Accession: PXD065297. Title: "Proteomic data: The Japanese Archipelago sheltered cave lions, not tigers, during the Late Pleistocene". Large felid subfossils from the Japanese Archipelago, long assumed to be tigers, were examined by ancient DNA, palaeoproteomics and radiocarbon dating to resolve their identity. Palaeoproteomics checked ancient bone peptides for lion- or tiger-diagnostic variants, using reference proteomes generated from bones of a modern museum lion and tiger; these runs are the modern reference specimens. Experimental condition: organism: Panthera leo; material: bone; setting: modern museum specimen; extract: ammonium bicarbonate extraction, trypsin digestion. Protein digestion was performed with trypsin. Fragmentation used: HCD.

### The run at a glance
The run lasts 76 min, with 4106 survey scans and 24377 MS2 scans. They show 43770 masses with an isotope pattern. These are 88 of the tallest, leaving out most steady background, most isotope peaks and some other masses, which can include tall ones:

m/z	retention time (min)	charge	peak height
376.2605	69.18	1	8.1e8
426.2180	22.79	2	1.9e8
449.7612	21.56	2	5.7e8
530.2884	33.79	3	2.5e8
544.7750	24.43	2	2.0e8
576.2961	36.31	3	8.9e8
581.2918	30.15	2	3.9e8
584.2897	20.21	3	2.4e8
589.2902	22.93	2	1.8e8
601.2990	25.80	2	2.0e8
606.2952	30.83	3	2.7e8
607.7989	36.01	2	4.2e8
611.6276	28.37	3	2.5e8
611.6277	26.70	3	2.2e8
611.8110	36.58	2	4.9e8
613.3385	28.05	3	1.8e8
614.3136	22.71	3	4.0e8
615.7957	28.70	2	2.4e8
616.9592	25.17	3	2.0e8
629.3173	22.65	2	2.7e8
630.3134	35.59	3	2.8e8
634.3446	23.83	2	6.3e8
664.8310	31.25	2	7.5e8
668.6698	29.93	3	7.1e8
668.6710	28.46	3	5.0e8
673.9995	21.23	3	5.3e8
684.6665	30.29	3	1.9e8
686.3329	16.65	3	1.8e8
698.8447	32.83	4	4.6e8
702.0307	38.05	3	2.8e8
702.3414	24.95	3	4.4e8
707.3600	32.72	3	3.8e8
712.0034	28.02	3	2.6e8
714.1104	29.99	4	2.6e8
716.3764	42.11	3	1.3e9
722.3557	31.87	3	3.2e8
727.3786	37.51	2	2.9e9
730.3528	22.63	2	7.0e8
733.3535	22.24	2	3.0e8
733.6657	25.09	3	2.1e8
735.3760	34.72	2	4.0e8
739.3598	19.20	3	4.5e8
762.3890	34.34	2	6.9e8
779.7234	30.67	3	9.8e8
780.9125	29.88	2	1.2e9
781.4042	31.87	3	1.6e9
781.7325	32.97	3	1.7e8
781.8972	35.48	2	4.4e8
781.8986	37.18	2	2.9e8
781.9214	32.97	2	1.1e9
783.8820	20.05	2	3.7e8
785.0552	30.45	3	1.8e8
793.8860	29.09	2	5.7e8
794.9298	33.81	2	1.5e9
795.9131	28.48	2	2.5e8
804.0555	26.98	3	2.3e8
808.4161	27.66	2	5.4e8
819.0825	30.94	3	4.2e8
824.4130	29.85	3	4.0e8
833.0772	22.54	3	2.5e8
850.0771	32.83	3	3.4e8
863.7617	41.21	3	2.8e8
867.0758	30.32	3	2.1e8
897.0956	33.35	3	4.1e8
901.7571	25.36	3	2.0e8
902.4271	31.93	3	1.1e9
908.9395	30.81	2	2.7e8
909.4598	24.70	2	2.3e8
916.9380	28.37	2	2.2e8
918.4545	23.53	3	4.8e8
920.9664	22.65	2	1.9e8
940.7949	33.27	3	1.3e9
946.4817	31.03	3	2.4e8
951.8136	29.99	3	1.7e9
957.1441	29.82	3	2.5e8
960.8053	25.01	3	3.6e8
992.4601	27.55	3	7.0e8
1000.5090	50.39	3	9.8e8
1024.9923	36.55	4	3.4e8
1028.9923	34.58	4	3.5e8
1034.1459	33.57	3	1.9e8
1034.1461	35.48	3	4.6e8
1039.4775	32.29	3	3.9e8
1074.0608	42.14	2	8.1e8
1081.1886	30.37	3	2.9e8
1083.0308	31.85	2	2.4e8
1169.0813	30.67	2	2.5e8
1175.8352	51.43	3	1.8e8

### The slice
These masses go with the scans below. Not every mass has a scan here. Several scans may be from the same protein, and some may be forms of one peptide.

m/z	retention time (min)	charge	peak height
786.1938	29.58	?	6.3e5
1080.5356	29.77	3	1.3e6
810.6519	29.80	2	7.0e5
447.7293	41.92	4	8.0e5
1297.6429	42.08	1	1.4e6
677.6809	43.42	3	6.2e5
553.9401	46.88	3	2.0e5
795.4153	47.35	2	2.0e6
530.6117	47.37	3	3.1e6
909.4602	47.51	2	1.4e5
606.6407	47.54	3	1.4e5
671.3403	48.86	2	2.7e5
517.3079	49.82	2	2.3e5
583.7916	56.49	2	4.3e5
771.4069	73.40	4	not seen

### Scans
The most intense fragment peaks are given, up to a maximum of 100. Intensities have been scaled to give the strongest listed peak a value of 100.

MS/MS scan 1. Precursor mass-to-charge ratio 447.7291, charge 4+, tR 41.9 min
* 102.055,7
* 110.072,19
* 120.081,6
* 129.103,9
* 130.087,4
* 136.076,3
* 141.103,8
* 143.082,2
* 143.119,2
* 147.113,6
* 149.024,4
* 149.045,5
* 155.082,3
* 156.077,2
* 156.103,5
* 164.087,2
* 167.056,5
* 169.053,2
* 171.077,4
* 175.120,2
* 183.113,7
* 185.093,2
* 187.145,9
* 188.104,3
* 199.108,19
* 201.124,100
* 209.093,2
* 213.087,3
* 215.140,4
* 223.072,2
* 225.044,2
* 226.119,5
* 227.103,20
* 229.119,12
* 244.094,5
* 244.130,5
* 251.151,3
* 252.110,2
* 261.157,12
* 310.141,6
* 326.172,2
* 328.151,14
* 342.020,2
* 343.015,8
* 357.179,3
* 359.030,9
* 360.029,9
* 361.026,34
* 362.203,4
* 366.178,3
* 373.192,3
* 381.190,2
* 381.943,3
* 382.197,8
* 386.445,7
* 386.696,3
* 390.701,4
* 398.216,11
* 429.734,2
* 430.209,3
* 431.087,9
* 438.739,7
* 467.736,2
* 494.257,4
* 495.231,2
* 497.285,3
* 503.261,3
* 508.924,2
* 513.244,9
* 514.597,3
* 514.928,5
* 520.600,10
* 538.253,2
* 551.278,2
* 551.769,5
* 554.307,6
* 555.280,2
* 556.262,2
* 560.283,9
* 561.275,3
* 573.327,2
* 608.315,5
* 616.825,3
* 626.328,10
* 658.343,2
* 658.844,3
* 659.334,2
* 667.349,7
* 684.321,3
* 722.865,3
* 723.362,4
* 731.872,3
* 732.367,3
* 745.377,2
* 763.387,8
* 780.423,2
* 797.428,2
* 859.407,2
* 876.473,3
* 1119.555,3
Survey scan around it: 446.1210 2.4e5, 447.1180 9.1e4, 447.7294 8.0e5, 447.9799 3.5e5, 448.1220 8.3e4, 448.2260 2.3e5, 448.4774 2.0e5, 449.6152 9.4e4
Assignment: DLPETLNELHLDHNK
Reliability: 99%
Close rivals: -
Protein: Biglycan (BGN, A0A8C8XXM3, Panthera leo)
Marked peaks: {"y1": 147.11, "y2": 261.16, "y3": 398.22, "y4": 513.24, "y5": 626.33, "y6": 763.39, "y6++": 382.20, "y7": 876.47, "y7++": 438.74, "y8++": 503.26, "y9": 1119.56, "y9++": 560.28, "y10++": 616.83, "y11++": 667.35, "y12++": 731.87, "y13+++": 520.60, "y13++++": 390.70, "b2": 229.12, "b3": 326.17, "b5": 556.26, "y1-H2O": 129.10, "y1-NH3": 130.09, "y2-NH3": 244.13, "y3-NH3": 381.19, "y4-H2O": 495.23, "y5-H2O": 608.32, "y6-H2O": 745.38, "y6-H2O++": 373.19, "y7-H2O++": 429.73, "y8-H2O++": 494.26, "y9-H2O++": 551.28, "y9-NH3++": 551.77, "y11-H2O++": 658.34, "y12-H2O++": 722.87, "y12-NH3++": 723.36, "b5-H2O": 538.25, "a2": 201.12, "int(TL-CO)": 187.15, "int(PE-CO)": 199.11, "int(PE-H2O)": 209.09, "int(TL)": 215.14, "int(PE)": 227.10, "int(NE)": 244.09, "int(LH)": 251.15, "int(HN)": 252.11, "int(PET-H2O)": 310.14, "int(PET)": 328.15, "int(LNE)": 357.18, "int(HLD)": 366.18, "int(PETLN)": 555.28, "int(PETLNE)": 684.32, "imm. E": 102.06, "imm. H": 110.07, "y11-H2O++ isotope": 658.84, "y12++ isotope": 732.37}

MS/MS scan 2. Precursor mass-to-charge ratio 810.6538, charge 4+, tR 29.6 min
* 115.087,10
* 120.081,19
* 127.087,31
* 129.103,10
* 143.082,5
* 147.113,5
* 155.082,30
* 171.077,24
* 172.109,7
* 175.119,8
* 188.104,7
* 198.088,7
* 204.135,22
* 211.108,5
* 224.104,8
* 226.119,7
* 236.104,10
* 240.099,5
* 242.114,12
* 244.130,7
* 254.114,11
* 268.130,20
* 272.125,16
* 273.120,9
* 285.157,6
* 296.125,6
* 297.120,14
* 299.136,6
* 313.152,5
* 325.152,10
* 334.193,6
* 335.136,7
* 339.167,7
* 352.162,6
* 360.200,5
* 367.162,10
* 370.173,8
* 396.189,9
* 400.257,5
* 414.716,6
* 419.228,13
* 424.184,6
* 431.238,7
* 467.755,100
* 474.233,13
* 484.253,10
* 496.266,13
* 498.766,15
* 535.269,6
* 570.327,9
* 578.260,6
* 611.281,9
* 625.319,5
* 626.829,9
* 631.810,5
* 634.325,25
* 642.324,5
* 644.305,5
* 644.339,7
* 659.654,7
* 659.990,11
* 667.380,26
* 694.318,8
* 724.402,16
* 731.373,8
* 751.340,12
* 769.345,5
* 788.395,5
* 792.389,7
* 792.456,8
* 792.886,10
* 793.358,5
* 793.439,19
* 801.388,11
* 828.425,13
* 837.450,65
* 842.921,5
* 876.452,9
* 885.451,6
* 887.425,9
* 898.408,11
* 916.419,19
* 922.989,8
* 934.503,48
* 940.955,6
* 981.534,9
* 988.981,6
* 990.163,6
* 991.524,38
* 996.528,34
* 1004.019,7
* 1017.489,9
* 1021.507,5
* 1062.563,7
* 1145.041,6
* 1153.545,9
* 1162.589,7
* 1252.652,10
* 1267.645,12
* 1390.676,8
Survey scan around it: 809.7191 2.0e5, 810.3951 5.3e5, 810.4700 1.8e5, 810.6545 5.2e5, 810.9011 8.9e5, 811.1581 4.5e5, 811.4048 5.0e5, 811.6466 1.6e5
Assignment: GSAGSPGATGFPGAAGRVGPP[+15.9949]GPSGNAGPP[+15.9949]GPP[+15.9949]GPVGK
Reliability: 20%
Close rivals: GSAGSP[+15.9949]GATGFPGAAGRVGPPGPSGNAGPP[+15.9949]GPP[+15.9949]GPVGK (5%); GSAGSPGATGFP[+15.9949]GAAGRVGPPGPSGNAGPP[+15.9949]GPP[+15.9949]GPVGK (5%)
Localization is not certain.
Protein: a variant or close relative of Collagen type I alpha 1 chain (COL1A1, A0A8C8Y4U8, Panthera leo), if the peptide is right
Marked peaks for the first candidate: {"y1": 147.11, "y2": 204.14, "y4": 400.26, "y6": 570.33, "y7": 667.38, "y7++": 334.19, "y8": 724.40, "y9": 837.45, "y9++": 419.23, "y10": 934.50, "y10++": 467.76, "y11": 991.52, "y11++": 496.27, "y12": 1062.56, "y19++": 842.92, "b4": 273.12, "b28++": 1153.55, "y1-H2O": 129.10, "b3-H2O": 198.09, "b28-NH3++": 1145.04, "a3": 188.10, "int(GSP-H2O)": 224.10, "int(PGA)": 226.12, "int(GSP)": 242.11, "int(GPP[+15.9949])": 268.13, "int(GSPG)": 299.14, "int(AGSP)": 313.15, "int(GPP[+15.9949]G)": 325.15, "int(AGPP[+15.9949])": 339.17, "imm. F": 120.08}

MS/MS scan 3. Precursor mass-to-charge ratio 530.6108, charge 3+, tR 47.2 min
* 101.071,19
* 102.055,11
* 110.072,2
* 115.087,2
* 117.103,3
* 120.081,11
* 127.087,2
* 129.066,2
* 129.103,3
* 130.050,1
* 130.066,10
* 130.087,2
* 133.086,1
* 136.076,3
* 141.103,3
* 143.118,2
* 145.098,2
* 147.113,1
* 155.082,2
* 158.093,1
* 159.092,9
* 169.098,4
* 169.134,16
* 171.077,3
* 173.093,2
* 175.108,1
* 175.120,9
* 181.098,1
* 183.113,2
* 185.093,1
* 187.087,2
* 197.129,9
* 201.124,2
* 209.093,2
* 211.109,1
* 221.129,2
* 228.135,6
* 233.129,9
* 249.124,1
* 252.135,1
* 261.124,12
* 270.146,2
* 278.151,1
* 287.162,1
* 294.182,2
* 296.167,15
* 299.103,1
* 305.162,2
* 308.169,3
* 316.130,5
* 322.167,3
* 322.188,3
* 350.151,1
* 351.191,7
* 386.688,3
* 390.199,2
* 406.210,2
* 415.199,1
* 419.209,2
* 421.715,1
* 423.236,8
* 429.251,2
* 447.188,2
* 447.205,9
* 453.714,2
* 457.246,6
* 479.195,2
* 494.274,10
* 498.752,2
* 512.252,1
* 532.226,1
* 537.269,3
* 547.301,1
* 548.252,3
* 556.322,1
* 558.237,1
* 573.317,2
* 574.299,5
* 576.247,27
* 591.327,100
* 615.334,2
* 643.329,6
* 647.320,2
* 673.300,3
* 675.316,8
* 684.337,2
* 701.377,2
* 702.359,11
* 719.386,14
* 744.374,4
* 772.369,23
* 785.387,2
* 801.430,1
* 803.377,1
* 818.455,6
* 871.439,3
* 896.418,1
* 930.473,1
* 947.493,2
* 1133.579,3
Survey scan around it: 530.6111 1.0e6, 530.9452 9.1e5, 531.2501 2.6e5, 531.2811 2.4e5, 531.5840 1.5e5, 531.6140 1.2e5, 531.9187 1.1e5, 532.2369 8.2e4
Assignment: PVPYWEVQPATFR
Reliability: 99%
Close rivals: -
Protein: Biglycan (BGN, A0A8C8XXM3, Panthera leo)
Marked peaks: {"y1": 175.12, "y2": 322.19, "y3": 423.24, "y4": 494.27, "y5": 591.33, "y5++": 296.17, "y6": 719.39, "y7": 818.46, "y8": 947.49, "y9": 1133.58, "b2": 197.13, "b3": 294.18, "b4": 457.25, "b5": 643.33, "b6": 772.37, "b7": 871.44, "y1-NH3": 158.09, "y2-NH3": 305.16, "y3-NH3": 406.21, "y5-H2O": 573.32, "y5-NH3": 574.30, "y5-H2O++": 287.16, "y6-H2O": 701.38, "y6-NH3": 702.36, "y6-H2O++": 351.19, "y7-NH3": 801.43, "y8-NH3": 930.47, "a2": 169.13, "a4": 429.25, "a5": 615.33, "a6": 744.37, "int(PA-CO)": 141.10, "int(AT-CO)": 145.10, "int(AT-H2O)": 155.08, "int(PA)": 169.10, "int(AT)": 173.09, "int(TF-CO)": 221.13, "int(VQ)": 228.14, "int(PY-CO)": 233.13, "int(TF)": 249.12, "int(PAT-H2O)": 252.14, "int(PY)": 261.12, "int(PAT)": 270.15, "int(WE)": 316.13, "int(YW)": 350.15, "int(WEV)": 415.20, "int(PYW)": 447.21, "int(YWE)": 479.20, "int(PYWE)": 576.25, "int(PYWEV)": 675.32, "int(PYWEVQ)": 803.38, "imm. Q": 101.07, "imm. E": 102.06, "imm. F": 120.08, "imm. Y": 136.08, "imm. W": 159.09}

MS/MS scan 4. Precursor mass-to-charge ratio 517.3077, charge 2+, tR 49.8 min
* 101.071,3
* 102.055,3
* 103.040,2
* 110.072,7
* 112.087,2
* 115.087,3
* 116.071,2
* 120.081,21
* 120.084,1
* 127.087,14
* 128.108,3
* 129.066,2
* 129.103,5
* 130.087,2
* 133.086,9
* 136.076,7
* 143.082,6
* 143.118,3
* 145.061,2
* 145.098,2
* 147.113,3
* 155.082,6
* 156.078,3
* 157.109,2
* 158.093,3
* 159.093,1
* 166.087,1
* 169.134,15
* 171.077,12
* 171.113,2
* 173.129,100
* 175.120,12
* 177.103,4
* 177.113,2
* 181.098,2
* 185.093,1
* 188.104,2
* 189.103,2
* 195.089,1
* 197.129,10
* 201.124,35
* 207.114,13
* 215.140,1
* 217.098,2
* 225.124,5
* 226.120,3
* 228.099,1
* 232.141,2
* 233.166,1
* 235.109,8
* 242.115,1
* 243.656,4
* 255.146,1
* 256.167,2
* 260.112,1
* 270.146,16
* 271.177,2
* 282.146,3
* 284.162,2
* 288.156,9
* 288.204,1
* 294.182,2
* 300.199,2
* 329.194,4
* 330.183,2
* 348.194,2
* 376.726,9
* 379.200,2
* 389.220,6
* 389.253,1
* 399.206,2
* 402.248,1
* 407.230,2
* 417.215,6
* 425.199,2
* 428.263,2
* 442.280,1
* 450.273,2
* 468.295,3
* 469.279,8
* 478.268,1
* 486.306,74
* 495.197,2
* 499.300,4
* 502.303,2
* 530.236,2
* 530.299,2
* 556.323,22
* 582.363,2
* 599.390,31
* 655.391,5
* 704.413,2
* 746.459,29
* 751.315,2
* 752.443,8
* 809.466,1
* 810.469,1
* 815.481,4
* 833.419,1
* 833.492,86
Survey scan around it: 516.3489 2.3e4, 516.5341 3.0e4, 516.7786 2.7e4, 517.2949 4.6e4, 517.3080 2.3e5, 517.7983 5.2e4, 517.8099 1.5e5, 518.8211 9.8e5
Assignment: SLSFLPTLR
Reliability: 99%
Close rivals: -
Protein: Biglycan (BGN, A0A8C8XXM3, Panthera leo)
Marked peaks: {"y1": 175.12, "y2": 288.20, "y3": 389.25, "y4": 486.31, "y4++": 243.66, "y5": 599.39, "y5++": 300.20, "y6": 746.46, "y7": 833.49, "b2": 201.12, "b3": 288.16, "y1-H2O": 157.11, "y1-NH3": 158.09, "y2-NH3": 271.18, "y4-H2O": 468.30, "y4-NH3": 469.28, "y5-NH3": 582.36, "y7-H2O": 815.48, "b3-H2O": 270.15, "b4-H2O": 417.22, "b5-H2O": 530.30, "a2": 173.13, "int(TL-H2O)": 197.13, "int(SF-CO)": 207.11, "int(TL)": 215.14, "int(SF-H2O)": 217.10, "int(SF)": 235.11, "int(LSF-H2O)": 330.18, "int(LSF)": 348.19, "imm. R-NH3": 112.09, "imm. F": 120.08}

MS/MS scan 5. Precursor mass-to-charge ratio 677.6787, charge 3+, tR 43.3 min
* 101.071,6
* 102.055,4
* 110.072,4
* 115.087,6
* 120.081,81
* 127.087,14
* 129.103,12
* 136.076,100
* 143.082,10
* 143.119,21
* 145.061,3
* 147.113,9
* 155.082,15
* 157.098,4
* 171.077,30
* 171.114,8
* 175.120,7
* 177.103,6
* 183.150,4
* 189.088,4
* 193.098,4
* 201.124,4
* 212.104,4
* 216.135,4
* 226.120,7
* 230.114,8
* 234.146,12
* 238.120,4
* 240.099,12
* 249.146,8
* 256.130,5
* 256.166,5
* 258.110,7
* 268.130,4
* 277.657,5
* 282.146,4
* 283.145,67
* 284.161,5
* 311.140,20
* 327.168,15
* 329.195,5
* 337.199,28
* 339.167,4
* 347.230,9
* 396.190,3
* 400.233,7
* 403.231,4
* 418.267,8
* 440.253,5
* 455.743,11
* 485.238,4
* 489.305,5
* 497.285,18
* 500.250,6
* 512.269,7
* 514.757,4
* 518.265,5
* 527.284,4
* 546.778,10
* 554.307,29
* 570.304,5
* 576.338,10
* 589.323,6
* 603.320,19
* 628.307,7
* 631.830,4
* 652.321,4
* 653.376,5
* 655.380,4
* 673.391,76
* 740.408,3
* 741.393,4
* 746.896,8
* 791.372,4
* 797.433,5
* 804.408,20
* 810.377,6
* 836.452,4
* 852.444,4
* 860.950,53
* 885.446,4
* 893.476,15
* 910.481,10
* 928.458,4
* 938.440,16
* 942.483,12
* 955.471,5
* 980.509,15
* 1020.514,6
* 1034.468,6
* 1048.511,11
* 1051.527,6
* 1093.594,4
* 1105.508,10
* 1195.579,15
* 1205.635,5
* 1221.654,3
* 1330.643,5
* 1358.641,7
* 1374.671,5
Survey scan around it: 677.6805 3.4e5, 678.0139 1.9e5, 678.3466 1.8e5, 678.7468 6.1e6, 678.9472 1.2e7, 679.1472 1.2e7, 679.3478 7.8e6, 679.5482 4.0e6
Assignment: FYLDRN[+0.9840]QLSGYPSAALSK
Reliability: 95%
Close rivals: -
Protein: Chondroadherin (CHAD, A0A8C9DA67, Panthera leo)
Marked peaks: {"y1": 147.11, "y2": 234.15, "y3": 347.23, "y4": 418.27, "y5": 489.31, "y6": 576.34, "y7": 673.39, "y7++": 337.20, "y8": 836.45, "y9": 893.48, "y10": 980.51, "y11": 1093.59, "y12": 1221.65, "y14++": 746.90, "y15++": 804.41, "y16++": 860.95, "y17++": 942.48, "b2": 311.14, "b6": 810.38, "b7": 938.44, "b8": 1051.53, "b10": 1195.58, "b11": 1358.64, "y1-H2O": 129.10, "y2-H2O": 216.14, "y4-NH3++": 201.12, "y7-H2O": 655.38, "y16-NH3++": 852.44, "a2": 283.15, "a11": 1330.64, "int(AA-CO)": 115.09, "int(AA)": 143.08, "int(SG)": 145.06, "int(SAA-H2O)": 212.10, "int(SAA)": 230.11, "int(PSA-H2O)": 238.12, "int(PSA)": 256.13, "int(AAL)": 256.17, "int(PSAA)": 327.17, "int(PSAAL)": 440.25, "int(LDRN[+0.9840])": 500.25, "int(PSAALS)": 527.28, "imm. Q": 101.07, "imm. F": 120.08, "imm. Y": 136.08}

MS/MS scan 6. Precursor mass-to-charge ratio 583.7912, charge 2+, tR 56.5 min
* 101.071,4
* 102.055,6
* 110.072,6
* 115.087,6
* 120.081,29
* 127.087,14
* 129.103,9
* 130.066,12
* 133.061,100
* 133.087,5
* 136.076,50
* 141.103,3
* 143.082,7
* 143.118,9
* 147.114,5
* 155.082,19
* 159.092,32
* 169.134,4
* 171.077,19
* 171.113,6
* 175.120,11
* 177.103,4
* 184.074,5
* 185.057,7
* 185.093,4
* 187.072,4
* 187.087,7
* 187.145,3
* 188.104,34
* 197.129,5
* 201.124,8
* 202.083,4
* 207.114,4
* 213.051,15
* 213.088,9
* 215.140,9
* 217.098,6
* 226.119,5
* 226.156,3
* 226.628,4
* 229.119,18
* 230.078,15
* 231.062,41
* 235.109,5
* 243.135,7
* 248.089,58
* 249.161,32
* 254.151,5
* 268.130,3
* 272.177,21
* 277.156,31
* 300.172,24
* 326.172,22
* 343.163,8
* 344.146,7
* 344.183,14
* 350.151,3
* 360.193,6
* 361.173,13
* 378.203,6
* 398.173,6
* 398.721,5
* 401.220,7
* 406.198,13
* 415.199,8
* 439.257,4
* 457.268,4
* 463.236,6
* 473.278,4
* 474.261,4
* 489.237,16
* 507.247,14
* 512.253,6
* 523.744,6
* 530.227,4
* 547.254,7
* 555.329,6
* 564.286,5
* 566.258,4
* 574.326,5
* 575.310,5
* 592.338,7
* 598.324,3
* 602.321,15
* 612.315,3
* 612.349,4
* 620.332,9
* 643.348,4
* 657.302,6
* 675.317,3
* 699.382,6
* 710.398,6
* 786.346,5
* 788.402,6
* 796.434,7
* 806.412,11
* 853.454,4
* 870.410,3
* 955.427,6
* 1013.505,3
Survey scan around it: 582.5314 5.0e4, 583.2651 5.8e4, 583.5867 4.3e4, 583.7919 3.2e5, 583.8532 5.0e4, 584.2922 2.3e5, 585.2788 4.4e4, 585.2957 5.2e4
Assignment: YLETLWLDN
Reliability: 99%
Close rivals: -
Protein: Chondroadherin (CHAD, A0A8C9DA67, Panthera leo)
Marked peaks: {"y1": 133.06, "y2": 248.09, "y3": 361.17, "y4": 547.25, "b2": 277.16, "b3": 406.20, "b4": 507.25, "b5": 620.33, "b6": 806.41, "y2-H2O": 230.08, "y2-NH3": 231.06, "y3-H2O": 343.16, "y3-NH3": 344.15, "y4-NH3": 530.23, "b4-H2O": 489.24, "b5-H2O": 602.32, "b6-H2O": 788.40, "a2": 249.16, "a3": 378.20, "a5": 592.34, "int(TL-CO)": 187.15, "int(TL-H2O)": 197.13, "int(LD-CO)": 201.12, "int(TL)": 215.14, "int(LD)": 229.12, "int(LE)": 243.14, "int(LW-CO)": 272.18, "int(LW)": 300.17, "int(LET-H2O)": 326.17, "int(LET)": 344.18, "int(TLW)": 401.22, "int(WLD)": 415.20, "int(LETL)": 457.27, "imm. E": 102.06, "imm. Y": 136.08, "imm. W": 159.09}

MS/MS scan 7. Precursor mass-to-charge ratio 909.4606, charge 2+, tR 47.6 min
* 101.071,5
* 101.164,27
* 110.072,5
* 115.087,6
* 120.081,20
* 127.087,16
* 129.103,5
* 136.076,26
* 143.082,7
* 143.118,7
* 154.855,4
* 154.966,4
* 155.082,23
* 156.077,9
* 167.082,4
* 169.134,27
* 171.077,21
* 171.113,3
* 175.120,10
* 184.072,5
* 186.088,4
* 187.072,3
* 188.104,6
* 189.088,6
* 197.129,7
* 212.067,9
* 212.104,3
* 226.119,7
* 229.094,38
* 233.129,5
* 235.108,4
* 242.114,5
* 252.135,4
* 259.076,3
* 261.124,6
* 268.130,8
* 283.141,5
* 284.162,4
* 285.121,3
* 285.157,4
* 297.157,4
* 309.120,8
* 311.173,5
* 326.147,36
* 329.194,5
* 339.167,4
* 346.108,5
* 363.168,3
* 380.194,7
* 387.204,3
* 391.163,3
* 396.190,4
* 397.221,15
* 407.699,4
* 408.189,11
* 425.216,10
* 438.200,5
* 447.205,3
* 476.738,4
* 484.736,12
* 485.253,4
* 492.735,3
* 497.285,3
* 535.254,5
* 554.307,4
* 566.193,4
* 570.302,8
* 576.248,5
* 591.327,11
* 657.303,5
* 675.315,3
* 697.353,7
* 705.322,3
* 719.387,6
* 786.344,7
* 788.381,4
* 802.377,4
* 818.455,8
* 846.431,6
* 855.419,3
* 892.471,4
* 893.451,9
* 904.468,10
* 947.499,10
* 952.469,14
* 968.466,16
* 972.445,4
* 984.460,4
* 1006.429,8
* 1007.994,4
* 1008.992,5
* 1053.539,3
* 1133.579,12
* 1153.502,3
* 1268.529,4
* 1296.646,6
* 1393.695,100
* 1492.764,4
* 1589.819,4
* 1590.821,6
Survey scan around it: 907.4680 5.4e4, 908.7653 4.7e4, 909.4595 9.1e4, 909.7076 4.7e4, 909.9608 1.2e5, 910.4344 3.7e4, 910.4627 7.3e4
Relative to scan 3, this peptide measures about 228.10 Da heavier. Shared peaks include that scan's y1, y5, y6, y7, y8 and y9. Moved by the same mass: that scan's b2 to 425.22 (b4 here).
Assignment: NNPVPYWEVQPATFR
Reliability: 99%
Close rivals: -
Protein: Biglycan (BGN, A0A8C8XXM3, Panthera leo)
Marked peaks: {"y1": 175.12, "y5": 591.33, "y6": 719.39, "y7": 818.46, "y8": 947.50, "y9": 1133.58, "y10": 1296.65, "y11": 1393.70, "y11++": 697.35, "y12": 1492.76, "y13": 1589.82, "b2": 229.09, "b3": 326.15, "b4": 425.22, "b2-NH3": 212.07, "b3-NH3": 309.12, "b4-NH3": 408.19, "a4": 397.22, "int(QPA)": 297.16, "int(NPV)": 311.17, "int(PYW)": 447.21, "int(PYWE)": 576.25, "int(PYWEV)": 675.32, "imm. Q": 101.07, "imm. F": 120.08, "imm. Y": 136.08, "y13 isotope": 1590.82}

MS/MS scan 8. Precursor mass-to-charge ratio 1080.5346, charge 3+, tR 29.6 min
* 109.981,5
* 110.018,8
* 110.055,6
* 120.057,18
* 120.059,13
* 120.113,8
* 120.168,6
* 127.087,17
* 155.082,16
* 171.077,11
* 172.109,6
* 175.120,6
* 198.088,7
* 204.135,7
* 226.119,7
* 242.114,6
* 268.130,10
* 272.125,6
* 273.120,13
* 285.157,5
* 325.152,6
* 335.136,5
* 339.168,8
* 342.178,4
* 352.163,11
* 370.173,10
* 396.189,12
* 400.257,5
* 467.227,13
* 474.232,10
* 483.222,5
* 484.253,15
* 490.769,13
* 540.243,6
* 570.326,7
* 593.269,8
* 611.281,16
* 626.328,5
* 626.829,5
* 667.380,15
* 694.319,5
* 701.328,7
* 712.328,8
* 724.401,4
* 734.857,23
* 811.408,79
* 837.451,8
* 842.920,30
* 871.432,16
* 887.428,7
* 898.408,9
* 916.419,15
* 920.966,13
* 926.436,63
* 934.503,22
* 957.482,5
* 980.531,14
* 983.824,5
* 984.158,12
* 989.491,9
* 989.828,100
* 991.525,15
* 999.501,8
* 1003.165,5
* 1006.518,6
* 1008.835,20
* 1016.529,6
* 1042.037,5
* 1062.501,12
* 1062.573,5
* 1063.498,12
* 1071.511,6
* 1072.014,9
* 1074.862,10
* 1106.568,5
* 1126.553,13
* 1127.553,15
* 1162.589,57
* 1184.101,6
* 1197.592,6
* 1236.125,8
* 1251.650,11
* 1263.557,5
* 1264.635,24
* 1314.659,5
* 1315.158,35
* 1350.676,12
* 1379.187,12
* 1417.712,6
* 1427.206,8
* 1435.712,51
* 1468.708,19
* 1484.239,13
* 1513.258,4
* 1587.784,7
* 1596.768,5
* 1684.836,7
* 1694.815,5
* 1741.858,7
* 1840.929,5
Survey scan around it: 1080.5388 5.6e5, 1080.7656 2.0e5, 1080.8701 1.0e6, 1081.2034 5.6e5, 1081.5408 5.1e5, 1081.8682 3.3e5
Assignment: GSAGSPGATGFPGAAGRVGPP[+15.9949]GPSGNAGPP[+15.9949]GPP[+15.9949]GPVGK
Reliability: 35%
Close rivals: -
Protein: a variant or close relative of Collagen type I alpha 1 chain (COL1A1, A0A8C8Y4U8, Panthera leo), if the peptide is right
Marked peaks: {"y2": 204.14, "y4": 400.26, "y6": 570.33, "y7": 667.38, "y8": 724.40, "y9": 837.45, "y10": 934.50, "y11": 991.53, "y16": 1417.71, "y18": 1587.78, "y19": 1684.84, "y19++": 842.92, "y20": 1741.86, "y20++": 871.43, "y21": 1840.93, "y21++": 920.97, "y34++": 1484.24, "y35+++": 1008.84, "b4": 273.12, "b3-H2O": 198.09, "p-NH3+++": 1074.86}

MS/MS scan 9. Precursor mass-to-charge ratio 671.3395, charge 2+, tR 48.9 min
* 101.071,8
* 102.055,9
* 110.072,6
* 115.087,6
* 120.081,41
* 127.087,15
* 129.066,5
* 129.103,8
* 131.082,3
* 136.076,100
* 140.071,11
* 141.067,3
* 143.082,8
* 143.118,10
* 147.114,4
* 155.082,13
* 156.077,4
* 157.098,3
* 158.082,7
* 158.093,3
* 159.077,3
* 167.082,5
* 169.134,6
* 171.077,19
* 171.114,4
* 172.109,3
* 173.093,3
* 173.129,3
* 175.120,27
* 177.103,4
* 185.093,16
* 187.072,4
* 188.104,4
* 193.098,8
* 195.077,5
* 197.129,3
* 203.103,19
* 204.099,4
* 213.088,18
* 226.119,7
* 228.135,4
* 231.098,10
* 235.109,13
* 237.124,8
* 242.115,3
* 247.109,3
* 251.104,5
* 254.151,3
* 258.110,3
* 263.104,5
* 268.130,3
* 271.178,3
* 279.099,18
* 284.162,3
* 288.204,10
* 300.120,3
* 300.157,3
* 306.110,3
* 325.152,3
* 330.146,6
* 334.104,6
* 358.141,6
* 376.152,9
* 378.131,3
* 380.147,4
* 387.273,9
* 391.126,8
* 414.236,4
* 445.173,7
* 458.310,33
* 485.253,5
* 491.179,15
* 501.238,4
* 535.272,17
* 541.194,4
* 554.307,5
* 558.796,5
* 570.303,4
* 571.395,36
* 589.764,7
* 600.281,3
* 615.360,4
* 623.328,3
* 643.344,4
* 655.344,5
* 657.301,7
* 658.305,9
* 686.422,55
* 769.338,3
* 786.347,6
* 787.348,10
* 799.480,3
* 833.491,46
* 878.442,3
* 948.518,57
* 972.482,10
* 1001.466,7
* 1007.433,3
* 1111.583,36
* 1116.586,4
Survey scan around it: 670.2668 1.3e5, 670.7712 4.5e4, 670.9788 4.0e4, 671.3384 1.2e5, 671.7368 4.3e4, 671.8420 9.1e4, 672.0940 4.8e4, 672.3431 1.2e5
Assignment: ETYDFDIAVIR
Reliability: 99%
Close rivals: -
Protein: Coagulation factor X (F10, A0A8C8WJH1, Panthera leo)
Marked peaks: {"y1": 175.12, "y2": 288.20, "y3": 387.27, "y4": 458.31, "y5": 571.40, "y6": 686.42, "y7": 833.49, "y8": 948.52, "y9": 1111.58, "b2": 231.10, "y1-NH3": 158.09, "y2-NH3": 271.18, "b2-H2O": 213.09, "b3-H2O": 376.15, "b4-H2O": 491.18, "a1": 102.06, "a2": 203.10, "int(AV-CO)": 143.12, "int(AV)": 171.11, "int(DF-CO)": 235.11, "int(YD-CO)": 251.10, "int(DF)": 263.10, "int(YD)": 279.10, "int(DIA)": 300.16, "int(DFD)": 378.13, "int(TYD)": 380.15, "int(YDFD)": 541.19, "imm. F": 120.08, "imm. Y": 136.08}

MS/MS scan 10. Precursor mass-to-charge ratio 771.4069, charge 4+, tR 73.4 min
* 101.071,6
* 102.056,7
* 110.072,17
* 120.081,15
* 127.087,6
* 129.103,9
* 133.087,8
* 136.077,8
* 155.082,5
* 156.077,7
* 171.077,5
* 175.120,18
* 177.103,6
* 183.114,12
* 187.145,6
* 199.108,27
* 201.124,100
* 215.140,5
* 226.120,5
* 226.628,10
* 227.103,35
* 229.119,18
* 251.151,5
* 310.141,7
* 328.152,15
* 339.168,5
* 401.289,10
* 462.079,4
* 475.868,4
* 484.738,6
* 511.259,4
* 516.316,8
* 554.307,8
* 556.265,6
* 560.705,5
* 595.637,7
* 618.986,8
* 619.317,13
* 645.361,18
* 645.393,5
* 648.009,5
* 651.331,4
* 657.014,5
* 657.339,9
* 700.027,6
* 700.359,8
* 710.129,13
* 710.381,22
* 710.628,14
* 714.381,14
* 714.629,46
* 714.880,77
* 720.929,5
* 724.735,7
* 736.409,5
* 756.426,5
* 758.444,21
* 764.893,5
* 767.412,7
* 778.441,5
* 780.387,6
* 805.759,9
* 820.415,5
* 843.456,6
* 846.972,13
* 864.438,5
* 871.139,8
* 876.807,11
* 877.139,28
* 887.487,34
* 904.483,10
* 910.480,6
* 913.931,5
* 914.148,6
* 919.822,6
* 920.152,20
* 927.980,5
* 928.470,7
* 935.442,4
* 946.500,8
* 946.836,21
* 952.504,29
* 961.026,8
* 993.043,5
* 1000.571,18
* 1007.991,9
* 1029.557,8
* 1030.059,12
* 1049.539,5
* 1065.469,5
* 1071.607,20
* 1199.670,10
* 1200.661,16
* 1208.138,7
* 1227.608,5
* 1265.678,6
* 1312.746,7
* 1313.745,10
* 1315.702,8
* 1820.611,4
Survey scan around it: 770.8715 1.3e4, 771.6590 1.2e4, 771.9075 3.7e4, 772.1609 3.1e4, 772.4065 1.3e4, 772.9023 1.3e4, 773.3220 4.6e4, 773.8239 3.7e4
Compared with scan 1, this peptide measures about 1294.71 Da heavier. The peaks in common include scan 1's b2 and b5. Moved by the same mass, divided by the ion's charge: scan 1's y6++ to 1029.56 (y17++ here), y13++++ to 714.38 (y24++++ here).
Assignment: DLPETLNELHLDHN[+0.9840]KIQAIELEDLLR
Reliability: 85%
Close rivals: DLPETLNELHLDHNKIQ[+0.9840]AIELEDLLR (10%)
Localization is not certain.
Protein: Biglycan (BGN, A0A8C8XXM3, Panthera leo)
Marked peaks for the first candidate: {"y1": 175.12, "y3": 401.29, "y4": 516.32, "y5": 645.36, "y6": 758.44, "y7": 887.49, "y8": 1000.57, "y9": 1071.61, "y10": 1199.67, "y11": 1312.75, "y12++": 720.93, "y13++": 778.44, "y14++": 846.97, "y15++": 904.48, "y16++": 961.03, "y17++": 1029.56, "y19+++": 767.41, "y22+++": 876.81, "y23+++": 919.82, "y24++++": 714.38, "b2": 229.12, "b5": 556.27, "b6-H2O": 651.33, "a2": 201.12, "int(PET-H2O)": 310.14, "int(PET)": 328.15, "imm. Q": 101.07, "imm. E": 102.06, "imm. H": 110.07, "y24++++ isotope": 714.63, "y24++++ 2nd isotope": 714.88, "y22+++ isotope": 877.14, "y23+++ isotope": 920.15, "y17++ isotope": 1030.06, "y11 isotope": 1313.75}

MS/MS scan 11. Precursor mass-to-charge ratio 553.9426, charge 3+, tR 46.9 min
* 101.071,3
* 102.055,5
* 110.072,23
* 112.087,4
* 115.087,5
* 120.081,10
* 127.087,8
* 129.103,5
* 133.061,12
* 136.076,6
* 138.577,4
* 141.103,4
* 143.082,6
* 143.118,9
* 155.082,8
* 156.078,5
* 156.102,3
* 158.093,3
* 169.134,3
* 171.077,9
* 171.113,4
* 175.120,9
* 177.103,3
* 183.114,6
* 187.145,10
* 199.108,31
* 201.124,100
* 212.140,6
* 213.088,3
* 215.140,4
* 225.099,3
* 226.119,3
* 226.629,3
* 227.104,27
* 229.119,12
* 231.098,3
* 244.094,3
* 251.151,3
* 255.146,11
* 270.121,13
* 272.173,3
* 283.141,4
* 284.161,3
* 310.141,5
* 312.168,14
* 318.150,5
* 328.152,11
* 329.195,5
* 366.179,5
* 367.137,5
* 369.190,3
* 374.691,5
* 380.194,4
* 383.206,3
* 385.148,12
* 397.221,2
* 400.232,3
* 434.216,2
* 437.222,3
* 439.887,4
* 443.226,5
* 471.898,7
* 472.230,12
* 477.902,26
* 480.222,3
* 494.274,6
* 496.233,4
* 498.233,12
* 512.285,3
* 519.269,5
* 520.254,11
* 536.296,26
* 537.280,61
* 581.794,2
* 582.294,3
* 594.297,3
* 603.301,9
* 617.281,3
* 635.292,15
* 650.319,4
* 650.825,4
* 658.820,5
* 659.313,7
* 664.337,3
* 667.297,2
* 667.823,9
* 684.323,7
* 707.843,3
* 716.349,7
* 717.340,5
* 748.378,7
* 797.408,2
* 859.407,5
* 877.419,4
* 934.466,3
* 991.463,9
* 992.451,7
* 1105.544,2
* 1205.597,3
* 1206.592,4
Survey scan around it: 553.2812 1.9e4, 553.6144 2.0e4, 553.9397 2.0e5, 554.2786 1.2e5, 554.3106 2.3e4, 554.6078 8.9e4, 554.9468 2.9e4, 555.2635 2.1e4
Against scan 1, this peptide measures about 128.08 Da lighter. Shared peaks include scan 1's b2. Moved by the same mass, divided by the ion's charge: scan 1's y6 to 635.29 (y5 here), y6++ to 318.15 (y5++ here), y7 to 748.38 (y6 here), y7++ to 374.69 (y6++ here), y9 to 991.46 (y8 here).
Assignment: DLPETLNELHLDHN
Reliability: 99%
Close rivals: -
Protein: Biglycan (BGN, A0A8C8XXM3, Panthera leo)
Marked peaks: {"y1": 133.06, "y2": 270.12, "y3": 385.15, "y4": 498.23, "y5": 635.29, "y5++": 318.15, "y6": 748.38, "y6++": 374.69, "y7": 877.42, "y8": 991.46, "y8++": 496.23, "y10": 1205.60, "y10++": 603.30, "y11++": 667.82, "y12++": 716.35, "y12+++": 477.90, "b2": 229.12, "b10++": 581.79, "y3-H2O": 367.14, "y4-H2O": 480.22, "y5-H2O": 617.28, "y6-NH3++": 366.18, "y7-H2O": 859.41, "y10-H2O++": 594.30, "y11-H2O++": 658.82, "y11-NH3++": 659.31, "y12-NH3++": 707.84, "a2": 201.12, "int(PET-H2O)": 310.14, "int(PET)": 328.15, "int(ELH)": 380.19, "int(PETLNE)": 684.32, "imm. E": 102.06, "imm. H": 110.07, "y10 isotope": 1206.59}

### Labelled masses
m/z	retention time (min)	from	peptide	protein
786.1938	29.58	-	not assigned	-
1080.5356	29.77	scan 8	GSAGSPGATGFPGAAGRVGPP[+15.9949]GPSGNAGPP[+15.9949]GPP[+15.9949]GPVGK (only a guess)	a variant or close relative of COL1A1, if the peptide is right
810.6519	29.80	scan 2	GSAGSPGATGFPGAAGRVGPP[+15.9949]GPSGNAGPP[+15.9949]GPP[+15.9949]GPVGK (only a guess)	a variant or close relative of COL1A1, if the peptide is right
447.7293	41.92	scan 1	DLPETLNELHLDHNK	BGN
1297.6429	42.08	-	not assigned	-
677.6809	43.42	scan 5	FYLDRN[+0.9840]QLSGYPSAALSK	CHAD
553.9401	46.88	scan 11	DLPETLNELHLDHN	BGN
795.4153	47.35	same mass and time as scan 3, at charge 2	PVPYWEVQPATFR	BGN
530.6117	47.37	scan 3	PVPYWEVQPATFR	BGN
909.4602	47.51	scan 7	NNPVPYWEVQPATFR	BGN
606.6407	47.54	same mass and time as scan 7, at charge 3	NNPVPYWEVQPATFR	BGN
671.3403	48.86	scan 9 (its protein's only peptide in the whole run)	ETYDFDIAVIR	F10 (rests on one peptide)
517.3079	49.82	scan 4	SLSFLPTLR	BGN
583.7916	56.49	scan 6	YLETLWLDN	CHAD
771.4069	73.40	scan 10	DLPETLNELHLDHN[+0.9840]KIQAIELEDLLR (site uncertain)	BGN

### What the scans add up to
- Scans 1, 3, 4, 7, 10 and 11: 6 peptides of Biglycan (BGN, A0A8C8XXM3, Panthera leo). These scans cover residues 227-252, 273-281 and 340-354 of its 369 residues.
- Scans 5 and 6: 2 peptides of Chondroadherin (CHAD, A0A8C9DA67, Panthera leo). These scans cover residues 200-217 and 245-253 of its 359 residues.